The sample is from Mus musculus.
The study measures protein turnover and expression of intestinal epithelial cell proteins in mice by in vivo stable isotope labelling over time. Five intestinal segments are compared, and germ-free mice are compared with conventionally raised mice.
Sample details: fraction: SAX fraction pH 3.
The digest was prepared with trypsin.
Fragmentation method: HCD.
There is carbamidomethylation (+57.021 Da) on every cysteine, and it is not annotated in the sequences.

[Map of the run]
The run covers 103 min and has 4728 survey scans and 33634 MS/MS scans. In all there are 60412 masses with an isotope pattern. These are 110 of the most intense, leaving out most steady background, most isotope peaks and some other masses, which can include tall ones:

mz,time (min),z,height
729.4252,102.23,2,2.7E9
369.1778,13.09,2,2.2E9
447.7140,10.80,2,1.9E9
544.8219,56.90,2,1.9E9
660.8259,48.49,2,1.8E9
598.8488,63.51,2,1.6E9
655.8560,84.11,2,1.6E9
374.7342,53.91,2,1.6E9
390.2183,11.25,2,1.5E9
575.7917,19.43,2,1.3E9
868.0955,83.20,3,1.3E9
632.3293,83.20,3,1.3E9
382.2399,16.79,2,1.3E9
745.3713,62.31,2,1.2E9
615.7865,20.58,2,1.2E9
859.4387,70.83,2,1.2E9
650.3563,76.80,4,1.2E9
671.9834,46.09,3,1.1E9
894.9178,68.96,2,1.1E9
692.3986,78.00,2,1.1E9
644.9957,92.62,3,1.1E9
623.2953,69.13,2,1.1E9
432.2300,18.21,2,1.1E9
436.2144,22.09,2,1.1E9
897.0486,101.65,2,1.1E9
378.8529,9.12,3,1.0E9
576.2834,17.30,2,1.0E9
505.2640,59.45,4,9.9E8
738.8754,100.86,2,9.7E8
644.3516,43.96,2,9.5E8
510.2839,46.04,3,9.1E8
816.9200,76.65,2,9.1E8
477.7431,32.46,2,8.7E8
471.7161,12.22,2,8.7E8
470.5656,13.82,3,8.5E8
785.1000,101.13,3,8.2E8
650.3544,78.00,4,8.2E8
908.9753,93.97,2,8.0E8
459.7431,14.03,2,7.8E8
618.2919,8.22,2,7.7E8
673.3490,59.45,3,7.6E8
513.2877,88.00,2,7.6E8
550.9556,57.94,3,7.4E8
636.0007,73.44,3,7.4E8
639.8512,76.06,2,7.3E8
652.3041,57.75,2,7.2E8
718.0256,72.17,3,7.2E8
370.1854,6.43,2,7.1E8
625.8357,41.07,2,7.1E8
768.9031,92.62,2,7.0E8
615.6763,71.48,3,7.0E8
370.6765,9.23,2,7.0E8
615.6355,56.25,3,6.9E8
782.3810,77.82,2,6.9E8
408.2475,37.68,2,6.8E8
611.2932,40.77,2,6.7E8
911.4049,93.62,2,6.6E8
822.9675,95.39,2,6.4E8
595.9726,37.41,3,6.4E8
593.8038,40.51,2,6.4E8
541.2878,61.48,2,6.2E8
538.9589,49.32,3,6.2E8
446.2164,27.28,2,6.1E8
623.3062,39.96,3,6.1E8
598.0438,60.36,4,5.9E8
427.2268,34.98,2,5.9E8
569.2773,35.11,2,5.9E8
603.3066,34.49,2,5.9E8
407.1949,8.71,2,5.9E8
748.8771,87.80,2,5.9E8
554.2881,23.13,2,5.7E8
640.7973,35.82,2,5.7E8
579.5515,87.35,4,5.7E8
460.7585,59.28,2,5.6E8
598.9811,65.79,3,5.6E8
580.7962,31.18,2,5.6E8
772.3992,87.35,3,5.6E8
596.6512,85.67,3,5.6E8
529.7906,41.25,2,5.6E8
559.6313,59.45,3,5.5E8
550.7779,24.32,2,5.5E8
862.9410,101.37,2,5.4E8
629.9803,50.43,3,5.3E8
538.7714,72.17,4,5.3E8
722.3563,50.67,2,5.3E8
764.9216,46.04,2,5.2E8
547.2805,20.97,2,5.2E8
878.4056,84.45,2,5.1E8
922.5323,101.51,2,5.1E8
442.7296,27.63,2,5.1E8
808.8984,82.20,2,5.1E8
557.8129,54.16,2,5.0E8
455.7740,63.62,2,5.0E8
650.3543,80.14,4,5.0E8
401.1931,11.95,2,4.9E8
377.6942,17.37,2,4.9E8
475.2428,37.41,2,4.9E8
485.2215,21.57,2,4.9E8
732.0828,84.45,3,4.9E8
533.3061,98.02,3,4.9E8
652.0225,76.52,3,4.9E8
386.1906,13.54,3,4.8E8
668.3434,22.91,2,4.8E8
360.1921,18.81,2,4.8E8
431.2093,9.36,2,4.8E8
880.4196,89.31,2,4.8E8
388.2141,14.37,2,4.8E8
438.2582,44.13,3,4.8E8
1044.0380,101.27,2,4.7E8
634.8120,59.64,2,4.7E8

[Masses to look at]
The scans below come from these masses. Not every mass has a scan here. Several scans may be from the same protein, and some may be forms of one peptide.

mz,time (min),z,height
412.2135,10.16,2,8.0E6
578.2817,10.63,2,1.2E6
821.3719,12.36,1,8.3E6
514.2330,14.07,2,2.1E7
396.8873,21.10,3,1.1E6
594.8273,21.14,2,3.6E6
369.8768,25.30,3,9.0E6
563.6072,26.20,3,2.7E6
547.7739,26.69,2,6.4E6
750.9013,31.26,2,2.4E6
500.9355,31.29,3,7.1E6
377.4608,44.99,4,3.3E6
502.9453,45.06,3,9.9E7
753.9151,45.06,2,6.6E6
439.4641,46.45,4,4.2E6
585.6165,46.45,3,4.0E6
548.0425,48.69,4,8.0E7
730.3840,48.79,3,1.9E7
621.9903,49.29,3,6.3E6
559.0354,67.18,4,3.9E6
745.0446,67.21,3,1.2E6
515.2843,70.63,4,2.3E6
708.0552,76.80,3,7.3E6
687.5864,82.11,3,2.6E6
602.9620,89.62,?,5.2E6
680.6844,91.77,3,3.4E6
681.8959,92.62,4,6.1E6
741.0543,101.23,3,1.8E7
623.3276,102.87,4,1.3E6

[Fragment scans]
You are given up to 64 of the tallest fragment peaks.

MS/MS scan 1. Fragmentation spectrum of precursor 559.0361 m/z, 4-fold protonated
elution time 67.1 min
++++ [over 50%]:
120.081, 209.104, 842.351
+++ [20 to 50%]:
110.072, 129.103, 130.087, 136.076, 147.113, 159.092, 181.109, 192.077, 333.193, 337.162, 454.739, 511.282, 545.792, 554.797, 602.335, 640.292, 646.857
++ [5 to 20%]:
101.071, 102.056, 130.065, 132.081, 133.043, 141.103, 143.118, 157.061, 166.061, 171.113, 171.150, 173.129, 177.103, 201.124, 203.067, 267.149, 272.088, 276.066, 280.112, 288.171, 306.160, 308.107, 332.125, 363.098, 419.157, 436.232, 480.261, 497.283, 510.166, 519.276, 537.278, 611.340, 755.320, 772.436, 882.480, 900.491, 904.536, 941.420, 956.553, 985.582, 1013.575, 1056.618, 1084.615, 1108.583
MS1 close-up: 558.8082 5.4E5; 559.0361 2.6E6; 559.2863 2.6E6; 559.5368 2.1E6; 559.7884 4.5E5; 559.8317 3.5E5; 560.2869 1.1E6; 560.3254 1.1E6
Candidates, best first:
1) AHQVTTRNLSLAVSDCFWK, probability 0.99
Explained peaks: 101.071: Q immonium; 110.072: H immonium; 120.081: F immonium; 129.103: y1-H2O; 130.087: y1-NH3; 133.043: C(cam) immonium; 143.118: internal AV-CO; 147.113: y1; 159.092: W immonium; 171.113: internal AV; 173.129: internal VT-CO; 181.109: a2; 201.124: internal VT; 203.067: internal SD; 209.104: b2; 276.066: internal DC; 280.112: internal CF-CO; 308.107: internal CF; 333.193: y2; 337.162: b3; 363.098: internal SDC; 436.232: b4; 454.739: b8++; 480.261: y3; 510.166: internal SDCF; 511.282: b9++; 537.278: b5; 545.792: b10-H2O++; 554.797: b10++; 602.335: b11-H2O++; 611.340: b11++; 640.292: y4; 646.857: b12++; 755.320: y5; 842.351: y6; 941.420: y7; 1108.583: b10

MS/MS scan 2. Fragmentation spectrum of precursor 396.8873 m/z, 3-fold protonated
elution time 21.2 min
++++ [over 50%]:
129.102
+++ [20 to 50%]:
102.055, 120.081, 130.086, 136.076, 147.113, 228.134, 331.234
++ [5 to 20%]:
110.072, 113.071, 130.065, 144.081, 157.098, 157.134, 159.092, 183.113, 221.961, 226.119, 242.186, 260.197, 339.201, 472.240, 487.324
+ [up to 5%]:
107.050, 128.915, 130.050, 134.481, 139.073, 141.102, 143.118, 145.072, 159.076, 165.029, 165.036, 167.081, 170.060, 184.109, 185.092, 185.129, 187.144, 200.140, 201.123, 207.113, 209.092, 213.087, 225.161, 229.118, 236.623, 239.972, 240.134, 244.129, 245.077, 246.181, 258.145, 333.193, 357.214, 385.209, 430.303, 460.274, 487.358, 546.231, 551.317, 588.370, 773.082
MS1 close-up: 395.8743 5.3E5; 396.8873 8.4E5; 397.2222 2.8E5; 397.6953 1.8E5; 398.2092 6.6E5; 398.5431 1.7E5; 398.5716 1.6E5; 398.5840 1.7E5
Candidates, best first:
1) DKLDETGVALK, probability 0.99
Explained peaks: 102.055: E immonium; 129.102: y1-H2O; 130.086: y1-NH3; 147.113: y1; 226.119: b2-H2O; 228.134: internal GVA; 236.623: b4++; 240.134: internal TGV-H2O; 242.186: y2-H2O; 244.129: b2; 258.145: internal TGV; 260.197: y2; 331.234: y3; 339.201: b3-H2O; 357.214: b3; 430.303: y4; 472.240: b4; 487.324: y5; 588.370: y6

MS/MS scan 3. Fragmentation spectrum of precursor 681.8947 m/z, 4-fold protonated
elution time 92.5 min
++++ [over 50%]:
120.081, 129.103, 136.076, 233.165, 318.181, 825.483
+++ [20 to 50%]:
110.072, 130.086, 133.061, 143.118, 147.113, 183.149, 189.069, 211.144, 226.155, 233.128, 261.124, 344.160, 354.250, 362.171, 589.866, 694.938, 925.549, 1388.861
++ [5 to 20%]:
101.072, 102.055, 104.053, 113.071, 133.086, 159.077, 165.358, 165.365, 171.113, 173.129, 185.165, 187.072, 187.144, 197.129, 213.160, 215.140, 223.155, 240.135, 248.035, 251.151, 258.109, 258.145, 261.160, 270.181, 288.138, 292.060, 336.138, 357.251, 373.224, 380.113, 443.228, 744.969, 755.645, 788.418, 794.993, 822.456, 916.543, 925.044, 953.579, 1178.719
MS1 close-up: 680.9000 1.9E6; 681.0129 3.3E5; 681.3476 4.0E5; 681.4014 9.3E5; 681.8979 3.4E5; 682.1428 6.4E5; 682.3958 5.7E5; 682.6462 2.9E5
Candidates, best first:
1) LFGMVLGSAPYTVPLPKKPVQSGPLK, probability 0.90
Explained peaks: 101.072: Q immonium; 104.053: M immonium; 120.081: F immonium; 129.103: y1-H2O; 130.086: y1-NH3; 136.076: Y immonium; 143.118: internal LG-CO; 147.113: y1; 159.077: internal SA; 171.113: internal LG; 183.149: internal PL-CO; 185.165: internal VL-CO; 189.069: internal GM; 197.129: internal VP; 211.144: internal PL; 213.160: internal VL; 226.155: internal PK; 233.128: internal PY-CO; 233.165: a2; 240.135: internal LGS-H2O; 258.145: internal LGS; 261.124: internal PY; 261.160: b2; 270.181: internal VLG; 288.138: internal GMV; 318.181: b3; 336.138: internal FGM; 344.160: internal PYT-H2O; 354.250: internal PKK; 357.251: y3; 362.171: internal PYT; 589.866: y11++; 694.938: y13++; 794.993: y15++; 822.456: b24+++; 825.483: y8; 916.543: y17-NH3++; 925.044: y17++; 953.579: y9; 1178.719: y11; 1388.861: y13

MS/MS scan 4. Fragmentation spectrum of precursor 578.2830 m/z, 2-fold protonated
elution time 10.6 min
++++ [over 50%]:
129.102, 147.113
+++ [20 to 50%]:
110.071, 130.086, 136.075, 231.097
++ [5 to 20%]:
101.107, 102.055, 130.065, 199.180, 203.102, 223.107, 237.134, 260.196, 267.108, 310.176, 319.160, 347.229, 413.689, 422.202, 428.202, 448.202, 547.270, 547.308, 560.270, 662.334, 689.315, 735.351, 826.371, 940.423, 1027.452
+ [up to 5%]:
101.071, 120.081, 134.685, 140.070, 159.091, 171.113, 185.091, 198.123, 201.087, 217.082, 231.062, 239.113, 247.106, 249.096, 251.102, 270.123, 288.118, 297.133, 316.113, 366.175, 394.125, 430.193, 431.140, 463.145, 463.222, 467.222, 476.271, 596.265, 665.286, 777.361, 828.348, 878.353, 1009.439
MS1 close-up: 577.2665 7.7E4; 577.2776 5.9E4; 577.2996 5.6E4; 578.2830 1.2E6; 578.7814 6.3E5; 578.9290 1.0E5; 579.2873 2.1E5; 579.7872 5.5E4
Candidates, best first:
1) KSYDDAESLK, probability 0.99
Explained peaks: 101.107: a1; 102.055: E immonium; 129.102: y1-H2O; 130.086: y1-NH3; 136.075: Y immonium; 147.113: y1; 198.123: b2-H2O; 260.196: y2; 288.118: internal AES; 316.113: internal DAE; 347.229: y3; 394.125: internal YDD; 431.140: internal DDAE; 476.271: y4; 547.308: y5; 662.334: y6; 777.361: y7; 878.353: b8-H2O; 940.423: y8; 1009.439: b9; 1027.452: y9
Likely also present: TEVHESYYK (2+), giving 231.097: b2; 310.176: y2; 467.222: b4; 560.270: y4; 596.265: b5; 689.315: y5; 826.371: y6

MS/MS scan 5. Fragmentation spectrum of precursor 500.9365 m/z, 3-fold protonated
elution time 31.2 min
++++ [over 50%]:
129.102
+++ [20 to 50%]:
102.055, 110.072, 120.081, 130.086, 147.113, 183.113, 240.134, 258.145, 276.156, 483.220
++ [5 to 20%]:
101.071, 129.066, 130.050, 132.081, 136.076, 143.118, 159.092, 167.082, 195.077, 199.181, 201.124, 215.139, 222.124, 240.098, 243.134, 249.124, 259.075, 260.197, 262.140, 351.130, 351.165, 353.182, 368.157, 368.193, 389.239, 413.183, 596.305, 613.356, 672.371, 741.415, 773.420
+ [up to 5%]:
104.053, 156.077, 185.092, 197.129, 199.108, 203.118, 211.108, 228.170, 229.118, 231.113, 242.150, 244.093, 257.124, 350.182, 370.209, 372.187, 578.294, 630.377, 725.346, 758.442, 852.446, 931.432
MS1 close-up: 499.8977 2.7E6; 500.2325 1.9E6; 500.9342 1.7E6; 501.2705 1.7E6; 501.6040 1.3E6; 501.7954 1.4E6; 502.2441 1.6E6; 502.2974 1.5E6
Candidates, best first:
1) EKQDLEQQLIEK, probability 0.99
Explained peaks: 101.071: Q immonium; 102.055: a1; 129.102: y1-H2O; 130.086: y1-NH3; 147.113: y1; 185.092: b3-NH3++; 240.134: b2-H2O; 258.145: b2; 276.156: y2; 368.193: b3-H2O; 370.209: internal QQL; 372.187: internal KQD; 389.239: y3; 483.220: b4-H2O; 596.305: b5-H2O; 613.356: y5-NH3; 630.377: y5; 725.346: b6-H2O; 741.415: y6-NH3; 758.442: y6

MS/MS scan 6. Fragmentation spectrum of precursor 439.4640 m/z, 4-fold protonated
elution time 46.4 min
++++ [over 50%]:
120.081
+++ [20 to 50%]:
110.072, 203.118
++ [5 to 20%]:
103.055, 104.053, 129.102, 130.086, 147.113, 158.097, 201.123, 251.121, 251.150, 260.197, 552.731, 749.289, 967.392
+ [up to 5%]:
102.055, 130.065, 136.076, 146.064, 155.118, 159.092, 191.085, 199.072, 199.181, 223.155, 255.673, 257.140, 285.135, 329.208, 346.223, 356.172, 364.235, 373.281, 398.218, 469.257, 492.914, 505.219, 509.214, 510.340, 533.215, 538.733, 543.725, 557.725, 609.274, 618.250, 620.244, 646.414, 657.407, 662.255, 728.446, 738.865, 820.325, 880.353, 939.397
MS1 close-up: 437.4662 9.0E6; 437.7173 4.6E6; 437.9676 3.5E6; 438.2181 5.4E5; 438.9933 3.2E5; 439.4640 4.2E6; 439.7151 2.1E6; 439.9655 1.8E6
Candidates, best first:
1) FMSCRESEAFHLIK, probability 0.99
Explained peaks: 102.055: E immonium; 104.053: M immonium; 110.072: H immonium; 120.081: F immonium; 129.102: y1-H2O; 130.086: y1-NH3; 147.113: y1; 223.155: internal HL-CO; 251.121: a2; 251.150: internal HL; 255.673: y4++; 257.140: internal FH-CO; 260.197: y2; 285.135: internal FH; 329.208: y5++; 356.172: internal AFH; 364.235: internal HLI; 373.281: y3; 398.218: internal FHL; 469.257: internal AFHL; 492.914: y12+++; 510.340: y4; 533.215: internal SCRE; 657.407: y5; 728.446: y6; 738.865: y12++

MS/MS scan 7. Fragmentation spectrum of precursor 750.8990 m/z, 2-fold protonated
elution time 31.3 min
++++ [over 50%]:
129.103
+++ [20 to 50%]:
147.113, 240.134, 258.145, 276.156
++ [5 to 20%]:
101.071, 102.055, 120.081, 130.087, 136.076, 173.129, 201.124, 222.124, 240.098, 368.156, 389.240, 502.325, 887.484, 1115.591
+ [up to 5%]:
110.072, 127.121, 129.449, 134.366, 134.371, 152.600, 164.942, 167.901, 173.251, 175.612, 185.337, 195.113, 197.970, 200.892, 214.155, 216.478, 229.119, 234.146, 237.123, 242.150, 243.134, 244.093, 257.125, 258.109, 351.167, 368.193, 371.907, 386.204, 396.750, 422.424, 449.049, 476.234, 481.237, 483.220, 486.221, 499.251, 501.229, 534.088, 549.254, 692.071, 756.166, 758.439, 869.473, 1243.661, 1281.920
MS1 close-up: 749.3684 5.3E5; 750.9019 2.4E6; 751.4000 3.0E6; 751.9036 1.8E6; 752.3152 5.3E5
The same neutral mass as scan 5, in a different charge state and at about the same time. Shared peaks include that scan's b2, y1, y2, y3 and y6.
Candidates, best first:
1) EKQDLEQQLIEK, probability 0.99
Explained peaks: 101.071: Q immonium; 102.055: a1; 129.103: y1-H2O; 130.087: y1-NH3; 147.113: y1; 201.124: internal DL-CO; 214.155: internal QL-CO; 229.119: internal DL; 240.098: internal EQ-H2O; 240.134: b2-H2O; 242.150: internal QL; 243.134: internal LE; 244.093: internal QD; 257.125: internal QQ; 258.109: internal EQ; 258.145: b2; 276.156: y2; 368.193: b3-H2O; 386.204: b3; 389.240: y3; 483.220: b4-H2O; 486.221: internal QDLE; 499.251: internal LEQQ; 501.229: b4; 502.325: y4; 758.439: y6; 869.473: y7-H2O; 887.484: y7; 1115.591: y9; 1243.661: y10

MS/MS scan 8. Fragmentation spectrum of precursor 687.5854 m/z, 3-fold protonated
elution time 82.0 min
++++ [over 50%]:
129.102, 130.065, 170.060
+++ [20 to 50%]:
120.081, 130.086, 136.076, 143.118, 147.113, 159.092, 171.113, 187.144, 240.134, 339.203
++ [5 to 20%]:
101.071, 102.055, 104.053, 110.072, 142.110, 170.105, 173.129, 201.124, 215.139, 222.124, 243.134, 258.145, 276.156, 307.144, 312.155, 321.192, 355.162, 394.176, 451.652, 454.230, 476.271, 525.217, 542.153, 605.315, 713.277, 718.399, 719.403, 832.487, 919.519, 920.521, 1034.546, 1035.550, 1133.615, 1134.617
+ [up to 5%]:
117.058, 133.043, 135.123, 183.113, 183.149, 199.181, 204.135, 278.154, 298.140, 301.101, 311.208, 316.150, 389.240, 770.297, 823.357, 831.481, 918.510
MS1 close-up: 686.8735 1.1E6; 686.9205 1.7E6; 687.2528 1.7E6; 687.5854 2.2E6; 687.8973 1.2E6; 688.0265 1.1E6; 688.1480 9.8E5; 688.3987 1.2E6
Candidates, best first: none found

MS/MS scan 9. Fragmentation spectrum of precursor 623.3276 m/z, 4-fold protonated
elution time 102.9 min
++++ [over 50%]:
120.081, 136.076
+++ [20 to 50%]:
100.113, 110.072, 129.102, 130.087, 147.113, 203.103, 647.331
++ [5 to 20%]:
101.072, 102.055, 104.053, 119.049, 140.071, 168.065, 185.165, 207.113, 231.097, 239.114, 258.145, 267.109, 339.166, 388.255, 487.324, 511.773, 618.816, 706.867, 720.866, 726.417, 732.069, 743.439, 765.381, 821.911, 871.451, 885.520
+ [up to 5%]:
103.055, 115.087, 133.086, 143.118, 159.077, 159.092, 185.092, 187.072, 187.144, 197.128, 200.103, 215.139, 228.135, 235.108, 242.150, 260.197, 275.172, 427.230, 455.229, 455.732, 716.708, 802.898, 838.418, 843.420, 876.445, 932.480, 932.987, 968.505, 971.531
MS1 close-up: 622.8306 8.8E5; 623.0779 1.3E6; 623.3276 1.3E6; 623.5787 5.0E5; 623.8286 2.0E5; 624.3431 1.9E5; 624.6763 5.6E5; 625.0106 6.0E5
Candidates, best first:
1) HEGTGGRTLLVDGFYAAQQVLQK selected as M+2, probability 0.90
Explained peaks: 101.072: Q immonium; 102.055: E immonium; 110.072: H immonium; 120.081: F immonium; 129.102: y1-H2O; 130.087: y1-NH3; 136.076: Y immonium; 147.113: y1; 159.077: internal GT; 187.072: internal EG; 187.144: internal TL-CO; 197.128: internal TL-H2O; 200.103: internal AQ; 207.113: internal YA-CO; 215.139: internal TL; 228.135: internal QV; 235.108: internal YA; 239.114: a2; 242.150: internal LQ; 258.145: y2-NH3; 267.109: b2; 275.172: y2; 388.255: y3; 427.230: internal AQQV; 455.229: b9++; 455.732: b9++ isotope; 487.324: y4; 511.773: b10++; 618.816: b12++; 647.331: b13++; 720.866: b14++; 726.417: y6-NH3; 743.439: y6; 885.520: y8

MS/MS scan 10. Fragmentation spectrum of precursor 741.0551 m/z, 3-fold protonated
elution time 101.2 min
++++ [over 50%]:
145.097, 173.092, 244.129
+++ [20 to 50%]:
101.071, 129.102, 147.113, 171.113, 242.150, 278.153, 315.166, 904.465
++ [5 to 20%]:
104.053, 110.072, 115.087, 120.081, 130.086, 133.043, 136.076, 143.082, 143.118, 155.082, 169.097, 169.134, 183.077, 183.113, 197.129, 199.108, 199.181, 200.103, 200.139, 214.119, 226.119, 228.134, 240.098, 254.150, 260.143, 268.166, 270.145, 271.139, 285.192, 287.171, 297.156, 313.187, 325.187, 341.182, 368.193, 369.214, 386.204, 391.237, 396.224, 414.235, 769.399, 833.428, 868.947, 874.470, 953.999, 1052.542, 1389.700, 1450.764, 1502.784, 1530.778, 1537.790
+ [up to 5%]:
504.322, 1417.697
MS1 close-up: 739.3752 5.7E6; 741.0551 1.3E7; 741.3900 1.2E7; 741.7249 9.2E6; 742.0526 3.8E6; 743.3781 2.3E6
Candidates, best first:
1) TAAAVAAQSGILDRTMCLIMK, probability 0.99
Explained peaks: 101.071: Q immonium; 104.053: M immonium; 115.087: internal AA-CO; 129.102: y1-H2O; 130.086: y1-NH3; 133.043: C(cam) immonium; 143.082: internal AA; 143.118: internal AV-CO; 145.097: a2; 147.113: y1; 155.082: b2-H2O; 171.113: internal AV; 173.092: b2; 200.103: internal AQ; 214.119: internal AAA; 226.119: b3-H2O; 242.150: internal AAV; 244.129: b3; 260.143: y2-H2O; 271.139: internal AAQ; 278.153: y2; 287.171: a4; 297.156: b4-H2O; 313.187: internal AAAV; 315.166: b4; 386.204: internal QSGI; 391.237: y3; 396.224: b5-H2O; 414.235: b5; 504.322: y4; 769.399: y13++; 833.428: y14++; 868.947: y15++; 904.465: y16++; 953.999: y17++; 1052.542: y8; 1450.764: y12; 1537.790: y13

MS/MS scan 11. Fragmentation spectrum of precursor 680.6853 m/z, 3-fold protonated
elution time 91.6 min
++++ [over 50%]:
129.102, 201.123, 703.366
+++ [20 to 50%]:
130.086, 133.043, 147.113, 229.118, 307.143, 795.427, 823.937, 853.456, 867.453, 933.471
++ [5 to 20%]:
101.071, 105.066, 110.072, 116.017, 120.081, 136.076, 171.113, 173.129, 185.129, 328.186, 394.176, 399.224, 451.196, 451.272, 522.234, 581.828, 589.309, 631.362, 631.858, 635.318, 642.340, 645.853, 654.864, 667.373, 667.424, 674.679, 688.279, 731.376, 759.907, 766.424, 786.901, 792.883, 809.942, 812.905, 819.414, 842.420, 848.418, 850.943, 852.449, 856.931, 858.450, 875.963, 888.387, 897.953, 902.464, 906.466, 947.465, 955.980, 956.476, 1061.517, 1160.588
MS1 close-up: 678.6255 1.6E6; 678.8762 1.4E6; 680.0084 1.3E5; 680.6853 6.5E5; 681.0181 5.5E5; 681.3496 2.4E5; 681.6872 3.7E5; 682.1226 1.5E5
Candidates, best first:
1) DIVALMTRRAYDLAGSCK, probability 0.99
Explained peaks: 129.102: y1-H2O; 130.086: y1-NH3; 133.043: C(cam) immonium; 136.076: Y immonium; 147.113: y1; 171.113: internal VA; 185.129: internal AL; 201.123: a2; 229.118: b2; 307.143: y2; 328.186: b3; 394.176: y3; 399.224: b4; 451.196: y4; 522.234: y5; 635.318: y6; 642.340: y17+++; 645.853: b11++; 674.679: parent-H2O+++; 703.366: b12++; 759.907: b13++; 795.427: b14++; 812.905: y14-NH3++; 823.937: b15++; 848.418: y15-NH3++; 856.931: y15++; 858.450: b16-H2O++; 867.453: b16++; 897.953: y16-NH3++; 906.466: y16++; 947.465: b17++

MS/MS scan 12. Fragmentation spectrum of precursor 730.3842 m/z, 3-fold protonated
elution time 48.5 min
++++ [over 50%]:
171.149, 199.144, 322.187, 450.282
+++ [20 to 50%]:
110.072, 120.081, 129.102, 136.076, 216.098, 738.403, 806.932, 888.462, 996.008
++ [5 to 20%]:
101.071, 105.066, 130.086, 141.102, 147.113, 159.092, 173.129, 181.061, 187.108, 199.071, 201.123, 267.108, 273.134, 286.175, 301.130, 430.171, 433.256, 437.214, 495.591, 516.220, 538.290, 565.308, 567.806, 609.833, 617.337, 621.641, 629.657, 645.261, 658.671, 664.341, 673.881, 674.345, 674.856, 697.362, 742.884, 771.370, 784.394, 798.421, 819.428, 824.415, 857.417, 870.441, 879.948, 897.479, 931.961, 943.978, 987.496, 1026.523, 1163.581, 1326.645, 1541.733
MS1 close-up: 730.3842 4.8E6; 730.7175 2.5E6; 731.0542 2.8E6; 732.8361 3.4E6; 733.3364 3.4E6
Candidates, best first:
1) VVSQYHELVVQARDDFRK, probability 0.99
Explained peaks: 101.071: Q immonium; 110.072: H immonium; 120.081: F immonium; 129.102: y1-H2O; 130.086: y1-NH3; 136.076: Y immonium; 147.113: y1; 171.149: a2; 187.108: internal VS; 199.144: b2; 216.098: internal SQ; 267.108: internal HE; 273.134: internal YH-CO; 286.175: b3; 301.130: internal YH; 430.171: internal YHE; 433.256: y3-NH3; 450.282: y3; 516.220: internal SQYH; 565.308: y4; 567.806: y9++; 617.337: y10++; 664.341: y16+++; 673.881: y11++; 697.362: y17+++; 738.403: y12++; 798.421: y13-NH3++; 806.932: y13++; 870.441: b15++; 879.948: y14-NH3++; 888.462: y14++; 943.978: b16++; 987.496: y16-NH3++; 996.008: y16++

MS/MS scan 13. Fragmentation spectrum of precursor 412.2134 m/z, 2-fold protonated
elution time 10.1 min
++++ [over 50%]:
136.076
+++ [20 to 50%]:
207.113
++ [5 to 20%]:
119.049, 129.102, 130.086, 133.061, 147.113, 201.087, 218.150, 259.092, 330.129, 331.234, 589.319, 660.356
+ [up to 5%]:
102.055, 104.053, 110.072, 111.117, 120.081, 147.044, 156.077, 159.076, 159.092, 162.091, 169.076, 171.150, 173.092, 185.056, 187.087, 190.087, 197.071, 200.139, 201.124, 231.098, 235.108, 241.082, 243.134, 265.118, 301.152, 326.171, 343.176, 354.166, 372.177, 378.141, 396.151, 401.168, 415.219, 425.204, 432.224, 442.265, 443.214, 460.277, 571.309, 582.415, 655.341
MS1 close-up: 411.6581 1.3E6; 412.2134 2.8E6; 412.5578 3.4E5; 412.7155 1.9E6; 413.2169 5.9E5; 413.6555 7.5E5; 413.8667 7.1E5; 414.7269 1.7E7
Candidates, best first:
1) YAEELAK, probability 0.99
Explained peaks: 102.055: E immonium; 129.102: y1-H2O; 130.086: y1-NH3; 136.076: Y immonium; 147.113: y1; 173.092: internal AE-CO; 200.139: y2-H2O; 201.087: internal AE; 201.124: y2-NH3; 207.113: a2; 218.150: y2; 231.098: internal EE-CO; 235.108: b2; 241.082: internal EE-H2O; 243.134: internal EL; 259.092: internal EE; 330.129: internal AEE; 331.234: y3; 354.166: internal EEL-H2O; 372.177: internal EEL; 442.265: y4-H2O; 443.214: internal AEEL; 460.277: y4; 571.309: y5-H2O; 589.319: y5; 660.356: y6

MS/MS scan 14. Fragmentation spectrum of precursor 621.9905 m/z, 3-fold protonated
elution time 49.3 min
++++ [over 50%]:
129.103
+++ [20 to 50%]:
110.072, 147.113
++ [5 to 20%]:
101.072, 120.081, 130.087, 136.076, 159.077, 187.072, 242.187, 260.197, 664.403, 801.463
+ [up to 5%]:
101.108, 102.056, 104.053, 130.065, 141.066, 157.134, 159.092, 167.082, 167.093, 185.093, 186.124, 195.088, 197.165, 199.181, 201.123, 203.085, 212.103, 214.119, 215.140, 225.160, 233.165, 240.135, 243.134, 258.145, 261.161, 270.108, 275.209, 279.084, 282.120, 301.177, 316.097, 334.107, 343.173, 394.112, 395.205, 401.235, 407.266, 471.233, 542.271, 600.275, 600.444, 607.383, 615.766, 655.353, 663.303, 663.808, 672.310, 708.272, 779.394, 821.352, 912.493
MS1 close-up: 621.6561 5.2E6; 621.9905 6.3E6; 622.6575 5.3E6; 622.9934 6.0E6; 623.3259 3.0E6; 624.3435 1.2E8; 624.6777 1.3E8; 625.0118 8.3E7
Candidates, best first: no reliable match

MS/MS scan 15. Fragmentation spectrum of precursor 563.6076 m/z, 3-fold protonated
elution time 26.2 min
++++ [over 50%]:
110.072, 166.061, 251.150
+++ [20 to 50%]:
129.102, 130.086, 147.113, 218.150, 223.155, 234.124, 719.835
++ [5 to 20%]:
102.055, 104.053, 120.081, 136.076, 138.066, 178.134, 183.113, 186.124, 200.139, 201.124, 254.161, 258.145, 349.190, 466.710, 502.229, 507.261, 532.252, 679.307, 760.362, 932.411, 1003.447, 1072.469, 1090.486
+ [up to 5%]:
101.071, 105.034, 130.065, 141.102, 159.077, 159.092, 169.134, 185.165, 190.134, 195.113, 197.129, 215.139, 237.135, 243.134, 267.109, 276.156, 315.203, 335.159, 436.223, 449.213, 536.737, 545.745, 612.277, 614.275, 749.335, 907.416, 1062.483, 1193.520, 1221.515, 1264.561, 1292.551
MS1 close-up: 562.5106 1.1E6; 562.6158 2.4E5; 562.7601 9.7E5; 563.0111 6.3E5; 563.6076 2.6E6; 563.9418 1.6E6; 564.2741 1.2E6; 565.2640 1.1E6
Candidates, best first:
1) IHPRYDLDGDASMAK, probability 0.98
Explained peaks: 104.053: M immonium; 110.072: H immonium; 129.102: y1-H2O; 130.086: y1-NH3; 136.076: Y immonium; 147.113: y1; 159.077: internal AS; 200.139: y2-H2O; 201.124: y2-NH3; 218.150: y2; 223.155: a2; 251.150: b2; 254.161: internal PR; 349.190: y3; 436.223: y4; 507.261: y5; 532.252: internal PRYD; 679.307: y7; 719.835: y13++; 760.362: internal PRYDLD; 907.416: y9

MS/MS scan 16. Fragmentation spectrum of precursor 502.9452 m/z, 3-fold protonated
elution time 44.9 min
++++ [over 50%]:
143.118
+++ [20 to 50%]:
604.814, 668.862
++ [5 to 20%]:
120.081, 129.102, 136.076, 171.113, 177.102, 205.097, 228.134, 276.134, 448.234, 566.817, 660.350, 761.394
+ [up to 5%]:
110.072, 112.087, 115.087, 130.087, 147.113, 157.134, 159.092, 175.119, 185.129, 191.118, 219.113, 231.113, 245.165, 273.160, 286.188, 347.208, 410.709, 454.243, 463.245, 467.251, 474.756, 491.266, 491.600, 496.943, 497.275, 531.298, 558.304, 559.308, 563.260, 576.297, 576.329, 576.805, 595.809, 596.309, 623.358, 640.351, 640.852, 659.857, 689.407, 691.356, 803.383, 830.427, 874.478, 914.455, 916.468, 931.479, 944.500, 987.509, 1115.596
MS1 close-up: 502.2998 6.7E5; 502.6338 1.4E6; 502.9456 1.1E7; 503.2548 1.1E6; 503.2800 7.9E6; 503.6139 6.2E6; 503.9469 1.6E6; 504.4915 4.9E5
Candidates, best first:
1) GIGFAITRDLCRK, probability 0.99
Explained peaks: 112.087: R-NH3 immonium; 120.081: F immonium; 129.102: y1-H2O; 130.087: y1-NH3; 143.118: a2; 147.113: y1; 157.134: internal AI-CO; 171.113: b2; 177.102: internal GF-CO; 185.129: internal AI; 191.118: internal FA-CO; 205.097: internal GF; 219.113: internal FA; 228.134: b3; 276.134: internal GFA; 286.188: y2-NH3; 463.245: y3; 474.756: y7++; 496.943: parent-H2O+++; 497.275: parent-H2O+++ isotope; 531.298: y8++; 558.304: y9-NH3++; 559.308: y4-NH3; 566.817: y9++; 576.329: y4; 640.351: y10++; 640.852: y10++ isotope; 659.857: y11-H2O++; 660.350: y11-NH3++; 668.862: y11++; 691.356: y5; 830.427: y6-NH3; 931.479: y7-NH3; 1115.596: y9-NH3

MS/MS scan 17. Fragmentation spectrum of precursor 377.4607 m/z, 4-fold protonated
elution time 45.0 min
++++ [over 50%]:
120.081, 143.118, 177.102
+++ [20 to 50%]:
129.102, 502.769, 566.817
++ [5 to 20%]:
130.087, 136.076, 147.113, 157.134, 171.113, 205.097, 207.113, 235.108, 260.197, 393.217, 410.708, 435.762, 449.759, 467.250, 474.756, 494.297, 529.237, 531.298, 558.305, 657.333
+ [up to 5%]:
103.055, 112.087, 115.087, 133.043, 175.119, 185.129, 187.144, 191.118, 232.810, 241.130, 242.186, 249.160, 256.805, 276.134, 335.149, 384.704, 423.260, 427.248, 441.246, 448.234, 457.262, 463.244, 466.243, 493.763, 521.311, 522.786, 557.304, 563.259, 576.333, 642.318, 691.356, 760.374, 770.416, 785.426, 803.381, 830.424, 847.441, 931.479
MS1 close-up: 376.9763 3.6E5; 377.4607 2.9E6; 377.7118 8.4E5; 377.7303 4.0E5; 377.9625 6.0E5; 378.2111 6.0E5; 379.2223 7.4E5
Same neutral mass as scan 16, in a different charge state and at about the same time. Shared peaks include scan 16's b2, y1, y3, y4, y5, y7++, y8++ and y9++.
Candidates, best first:
1) GIGFAITRDLCRK, probability 0.99
Explained peaks: 112.087: R-NH3 immonium; 120.081: F immonium; 129.102: y1-H2O; 130.087: y1-NH3; 133.043: C(cam) immonium; 143.118: a2; 147.113: y1; 157.134: internal AI-CO; 171.113: b2; 177.102: internal GF-CO; 185.129: internal AI; 205.097: internal GF; 276.134: internal GFA; 463.244: y3; 466.243: y7-NH3++; 474.756: y7++; 531.298: y8++; 558.305: y9-NH3++; 566.817: y9++; 576.333: y4; 691.356: y5; 830.424: y6-NH3; 931.479: y7-NH3

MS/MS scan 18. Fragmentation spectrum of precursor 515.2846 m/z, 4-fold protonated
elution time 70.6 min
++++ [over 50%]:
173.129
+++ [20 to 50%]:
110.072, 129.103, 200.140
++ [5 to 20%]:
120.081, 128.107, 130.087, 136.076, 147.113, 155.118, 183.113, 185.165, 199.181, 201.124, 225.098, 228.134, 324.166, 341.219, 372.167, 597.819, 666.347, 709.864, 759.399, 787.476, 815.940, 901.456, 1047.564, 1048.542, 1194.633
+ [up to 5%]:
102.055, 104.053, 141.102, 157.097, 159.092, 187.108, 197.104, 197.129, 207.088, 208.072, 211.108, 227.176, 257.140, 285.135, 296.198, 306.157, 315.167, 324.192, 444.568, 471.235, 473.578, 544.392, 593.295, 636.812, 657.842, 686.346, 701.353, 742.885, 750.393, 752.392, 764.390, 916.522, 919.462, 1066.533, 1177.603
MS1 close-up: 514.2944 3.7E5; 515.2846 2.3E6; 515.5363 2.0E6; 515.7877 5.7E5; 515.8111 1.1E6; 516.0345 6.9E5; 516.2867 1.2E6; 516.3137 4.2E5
Candidates, best first:
1) SLNLLVSHFMENERLKK, probability 0.99
Explained peaks: 102.055: E immonium; 104.053: M immonium; 110.072: H immonium; 120.081: F immonium; 129.103: y1-H2O; 130.087: y1-NH3; 147.113: y1; 173.129: a2; 183.113: b2-H2O; 187.108: internal VS; 197.104: internal SH-CO; 199.181: internal LL-CO; 200.140: internal LN-CO; 201.124: b2; 207.088: internal SH-H2O; 225.098: internal SH; 227.176: internal LL; 228.134: internal LN; 257.140: internal HF-CO; 285.135: internal HF; 306.157: internal VSH-H2O; 315.167: b3; 324.166: internal VSH; 341.219: internal LNL; 372.167: internal SHF; 444.568: y10+++; 471.235: internal VSHF; 473.578: y11+++; 544.392: y4; 597.819: y9++; 666.347: y10++; 701.353: y11-NH3++; 709.864: y11++; 750.393: y12-H2O++; 759.399: y12++; 787.476: y6; 815.940: y13++; 916.522: y7; 1047.564: y8; 1177.603: y9-NH3; 1194.633: y9

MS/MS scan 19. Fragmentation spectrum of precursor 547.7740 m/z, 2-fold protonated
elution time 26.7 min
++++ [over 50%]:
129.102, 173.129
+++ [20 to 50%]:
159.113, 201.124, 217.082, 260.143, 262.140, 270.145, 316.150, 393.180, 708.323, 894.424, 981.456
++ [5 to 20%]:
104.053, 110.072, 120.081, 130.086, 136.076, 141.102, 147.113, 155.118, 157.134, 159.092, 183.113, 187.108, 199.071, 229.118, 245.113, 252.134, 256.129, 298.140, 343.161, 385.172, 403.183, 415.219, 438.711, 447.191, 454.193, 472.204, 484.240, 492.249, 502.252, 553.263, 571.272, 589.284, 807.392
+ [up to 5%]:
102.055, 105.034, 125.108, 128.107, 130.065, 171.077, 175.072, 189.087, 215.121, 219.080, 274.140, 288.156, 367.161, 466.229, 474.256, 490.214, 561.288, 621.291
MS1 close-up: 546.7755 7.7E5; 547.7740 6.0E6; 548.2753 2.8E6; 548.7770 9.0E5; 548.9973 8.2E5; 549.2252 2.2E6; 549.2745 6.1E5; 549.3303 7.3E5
Candidates, best first:
1) ISSVSEVMKD, probability 0.99
Explained peaks: 102.055: E immonium; 104.053: M immonium; 173.129: a2; 183.113: b2-H2O; 201.124: b2; 245.113: y2-NH3; 256.129: internal SSV-H2O; 262.140: y2; 270.145: b3-H2O; 274.140: internal SSV; 288.156: b3; 298.140: internal VSE-H2O; 316.150: internal VSE; 393.180: y3; 403.183: internal SVSE; 415.219: internal VSEV; 438.711: y8-H2O++; 447.191: internal SEVM; 474.256: b5; 492.249: y4; 621.291: y5; 708.323: y6; 807.392: y7; 894.424: y8; 981.456: y9

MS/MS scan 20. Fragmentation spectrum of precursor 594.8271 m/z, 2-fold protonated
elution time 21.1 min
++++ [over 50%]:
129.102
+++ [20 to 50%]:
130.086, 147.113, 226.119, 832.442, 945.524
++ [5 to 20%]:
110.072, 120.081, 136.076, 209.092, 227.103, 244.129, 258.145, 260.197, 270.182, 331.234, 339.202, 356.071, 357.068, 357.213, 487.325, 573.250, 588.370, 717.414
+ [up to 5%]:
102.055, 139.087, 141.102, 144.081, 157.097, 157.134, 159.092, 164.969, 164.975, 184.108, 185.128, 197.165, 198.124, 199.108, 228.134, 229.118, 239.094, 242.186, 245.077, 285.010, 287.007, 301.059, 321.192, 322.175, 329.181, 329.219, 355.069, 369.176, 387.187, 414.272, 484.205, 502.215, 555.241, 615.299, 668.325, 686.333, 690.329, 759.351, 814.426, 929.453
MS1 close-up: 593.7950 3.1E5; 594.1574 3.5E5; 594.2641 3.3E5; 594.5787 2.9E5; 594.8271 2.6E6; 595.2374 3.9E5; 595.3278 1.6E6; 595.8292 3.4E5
The same neutral mass as scan 2, in a different charge state and at about the same time. The peaks in common include scan 2's b2, b3, y1, y2, y3, y5 and y6.
Candidates, best first:
1) DKLDETGVALK, probability 0.99
Explained peaks: 102.055: E immonium; 129.102: y1-H2O; 130.086: y1-NH3; 147.113: y1; 157.097: internal GV; 157.134: internal AL-CO; 185.128: internal AL; 226.119: b2-H2O; 227.103: b2-NH3; 228.134: internal GVA; 229.118: internal LD; 242.186: y2-H2O; 244.129: b2; 245.077: internal DE; 258.145: internal TGV; 260.197: y2; 329.181: internal TGVA; 329.219: a3; 331.234: y3; 339.202: b3-H2O; 357.213: b3; 387.187: internal ETGV; 487.325: y5; 588.370: y6; 717.414: y7; 759.351: b7; 814.426: y8-H2O; 832.442: y8; 929.453: b9; 945.524: y9

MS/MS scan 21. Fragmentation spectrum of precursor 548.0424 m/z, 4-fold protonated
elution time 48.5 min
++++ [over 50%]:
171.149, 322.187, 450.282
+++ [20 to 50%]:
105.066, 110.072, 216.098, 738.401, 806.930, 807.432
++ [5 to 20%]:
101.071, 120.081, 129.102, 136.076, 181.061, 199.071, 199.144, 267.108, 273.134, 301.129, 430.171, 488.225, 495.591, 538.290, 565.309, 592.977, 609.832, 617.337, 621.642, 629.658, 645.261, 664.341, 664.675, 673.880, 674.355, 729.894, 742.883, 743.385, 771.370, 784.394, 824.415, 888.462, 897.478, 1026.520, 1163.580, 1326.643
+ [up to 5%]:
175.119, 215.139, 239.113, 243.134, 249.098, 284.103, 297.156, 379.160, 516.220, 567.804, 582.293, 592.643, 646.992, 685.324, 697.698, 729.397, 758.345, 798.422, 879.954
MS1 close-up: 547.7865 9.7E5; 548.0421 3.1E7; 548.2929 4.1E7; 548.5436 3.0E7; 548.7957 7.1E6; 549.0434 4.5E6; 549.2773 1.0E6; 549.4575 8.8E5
The same neutral mass as scan 12, at another charge and at about the same time. The peaks in common include that scan's y4, y9++, y10++, y11++, y12++, y13++, y14++ and y16+++.
Candidates, best first:
1) VVSQYHELVVQARDDFRK, probability 0.99
Explained peaks: 101.071: Q immonium; 110.072: H immonium; 120.081: F immonium; 129.102: y1-H2O; 136.076: Y immonium; 171.149: a2; 199.144: b2; 215.139: internal EL-CO; 216.098: internal SQ; 239.113: internal HE-CO; 243.134: internal EL; 249.098: internal HE-H2O; 267.108: internal HE; 273.134: internal YH-CO; 301.129: internal YH; 379.160: internal SQY; 430.171: internal YHE; 450.282: y3; 516.220: internal SQYH; 538.290: y13+++; 565.309: y4; 567.804: y9++; 592.643: y14+++; 592.977: y14+++ isotope; 617.337: y10++; 664.341: y16+++; 664.675: y16+++ isotope; 673.880: y11++; 729.397: y12-H2O++; 729.894: y12-NH3++; 738.401: y12++; 798.422: y13-NH3++; 806.930: y13++; 807.432: y13++ isotope; 879.954: y14-NH3++; 888.462: y14++

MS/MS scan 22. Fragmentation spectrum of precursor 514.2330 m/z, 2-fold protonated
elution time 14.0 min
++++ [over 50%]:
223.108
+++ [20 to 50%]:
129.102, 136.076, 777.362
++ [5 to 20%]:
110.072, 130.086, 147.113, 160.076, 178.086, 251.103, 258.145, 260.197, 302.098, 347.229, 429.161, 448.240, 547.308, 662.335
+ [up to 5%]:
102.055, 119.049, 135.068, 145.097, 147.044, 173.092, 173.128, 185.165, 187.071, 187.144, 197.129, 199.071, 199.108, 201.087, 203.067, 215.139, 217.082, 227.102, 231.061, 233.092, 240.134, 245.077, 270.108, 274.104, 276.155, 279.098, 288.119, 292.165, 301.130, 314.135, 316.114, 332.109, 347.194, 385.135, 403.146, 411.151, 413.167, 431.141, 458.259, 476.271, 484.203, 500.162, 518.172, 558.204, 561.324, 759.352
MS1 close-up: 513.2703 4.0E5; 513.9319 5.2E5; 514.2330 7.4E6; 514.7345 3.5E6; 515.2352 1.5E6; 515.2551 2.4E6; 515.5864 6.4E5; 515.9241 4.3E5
Against scan 4, the neutral mass is about 128.10 Da lighter. The peaks in common include scan 4's y1, y2, y3, y4, y5, y6 and y7.
Candidates, best first:
1) SYDDAESLK, probability 0.99
Explained peaks: 102.055: E immonium; 129.102: y1-H2O; 130.086: y1-NH3; 136.076: Y immonium; 147.113: y1; 173.092: internal AE-CO; 187.071: internal DA; 199.071: internal ES-H2O; 201.087: internal AE; 203.067: internal DD-CO; 217.082: internal ES; 223.108: a2; 231.061: internal DD; 233.092: b2-H2O; 251.103: b2; 260.197: y2; 270.108: internal AES-H2O; 279.098: internal YD; 288.119: internal AES; 302.098: internal DDA; 316.114: internal DAE; 347.229: y3; 403.146: internal DAES; 431.141: internal DDAE; 458.259: y4-H2O; 476.271: y4; 547.308: y5; 662.335: y6; 759.352: y7-H2O; 777.362: y7

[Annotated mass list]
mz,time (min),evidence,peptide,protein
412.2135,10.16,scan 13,YAEELAK,Hsd17b12 (or a close relative)
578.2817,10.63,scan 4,KSYDDAESLK,Top2b
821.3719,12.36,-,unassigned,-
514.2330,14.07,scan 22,SYDDAESLK,Top2b
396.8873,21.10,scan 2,DKLDETGVALK,Top2b
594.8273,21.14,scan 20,DKLDETGVALK,Top2b
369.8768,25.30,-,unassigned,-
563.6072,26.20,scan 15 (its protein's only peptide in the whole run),IHPRYDLDGDASMAK,Tbk1 (rests on one peptide)
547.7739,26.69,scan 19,ISSVSEVMKD,Immt
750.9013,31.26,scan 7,EKQDLEQQLIEK,Golga1
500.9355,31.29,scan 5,EKQDLEQQLIEK,Golga1
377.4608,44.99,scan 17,GIGFAITRDLCRK,Cbr1 (or a close relative)
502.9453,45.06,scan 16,GIGFAITRDLCRK,Cbr1 (or a close relative)
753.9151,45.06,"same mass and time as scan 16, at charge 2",GIGFAITRDLCRK,Cbr1 (or a close relative)
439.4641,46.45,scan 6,FMSCRESEAFHLIK,Golga1
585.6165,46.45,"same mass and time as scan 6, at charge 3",FMSCRESEAFHLIK,Golga1
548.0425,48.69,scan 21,VVSQYHELVVQARDDFRK,Immt
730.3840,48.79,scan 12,VVSQYHELVVQARDDFRK,Immt
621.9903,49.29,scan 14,unassigned,-
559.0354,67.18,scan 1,AHQVTTRNLSLAVSDCFWK,Opa1
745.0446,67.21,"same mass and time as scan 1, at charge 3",AHQVTTRNLSLAVSDCFWK,Opa1
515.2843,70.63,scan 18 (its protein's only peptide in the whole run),SLNLLVSHFMENERLKK,Ngef (rests on one peptide)
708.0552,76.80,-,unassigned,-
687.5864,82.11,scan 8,unassigned,-
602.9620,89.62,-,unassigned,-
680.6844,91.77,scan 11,DIVALMTRRAYDLAGSCK,Top2b
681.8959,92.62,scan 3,LFGMVLGSAPYTVPLPKKPVQSGPLK,Immt
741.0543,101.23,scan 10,TAAAVAAQSGILDRTMCLIMK,Sqor
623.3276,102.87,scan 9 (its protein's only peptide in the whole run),HEGTGGRTLLVDGFYAAQQVLQK selected as M+2,Tmlhe (rests on one peptide)

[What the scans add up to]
- Scans 2, 4, 11, 20 and 22: 4 peptides of DNA topoisomerase 2-beta (Top2b, Q64511). These scans cover residues 243-260, 286-296 and 529-538 of its 1612 residues.
- Scans 3, 12, 19 and 21: 3 peptides of MICOS complex subunit Mic60 (Immt, Q8CAQ8). These scans cover residues 85-120 and 353-370 of its 757 residues.
- Scans 5, 6 and 7: 2 peptides of Golgin subfamily A member 1 (Golga1, Q9CW79). These scans cover residues 613-624 and 696-709 of its 758 residues.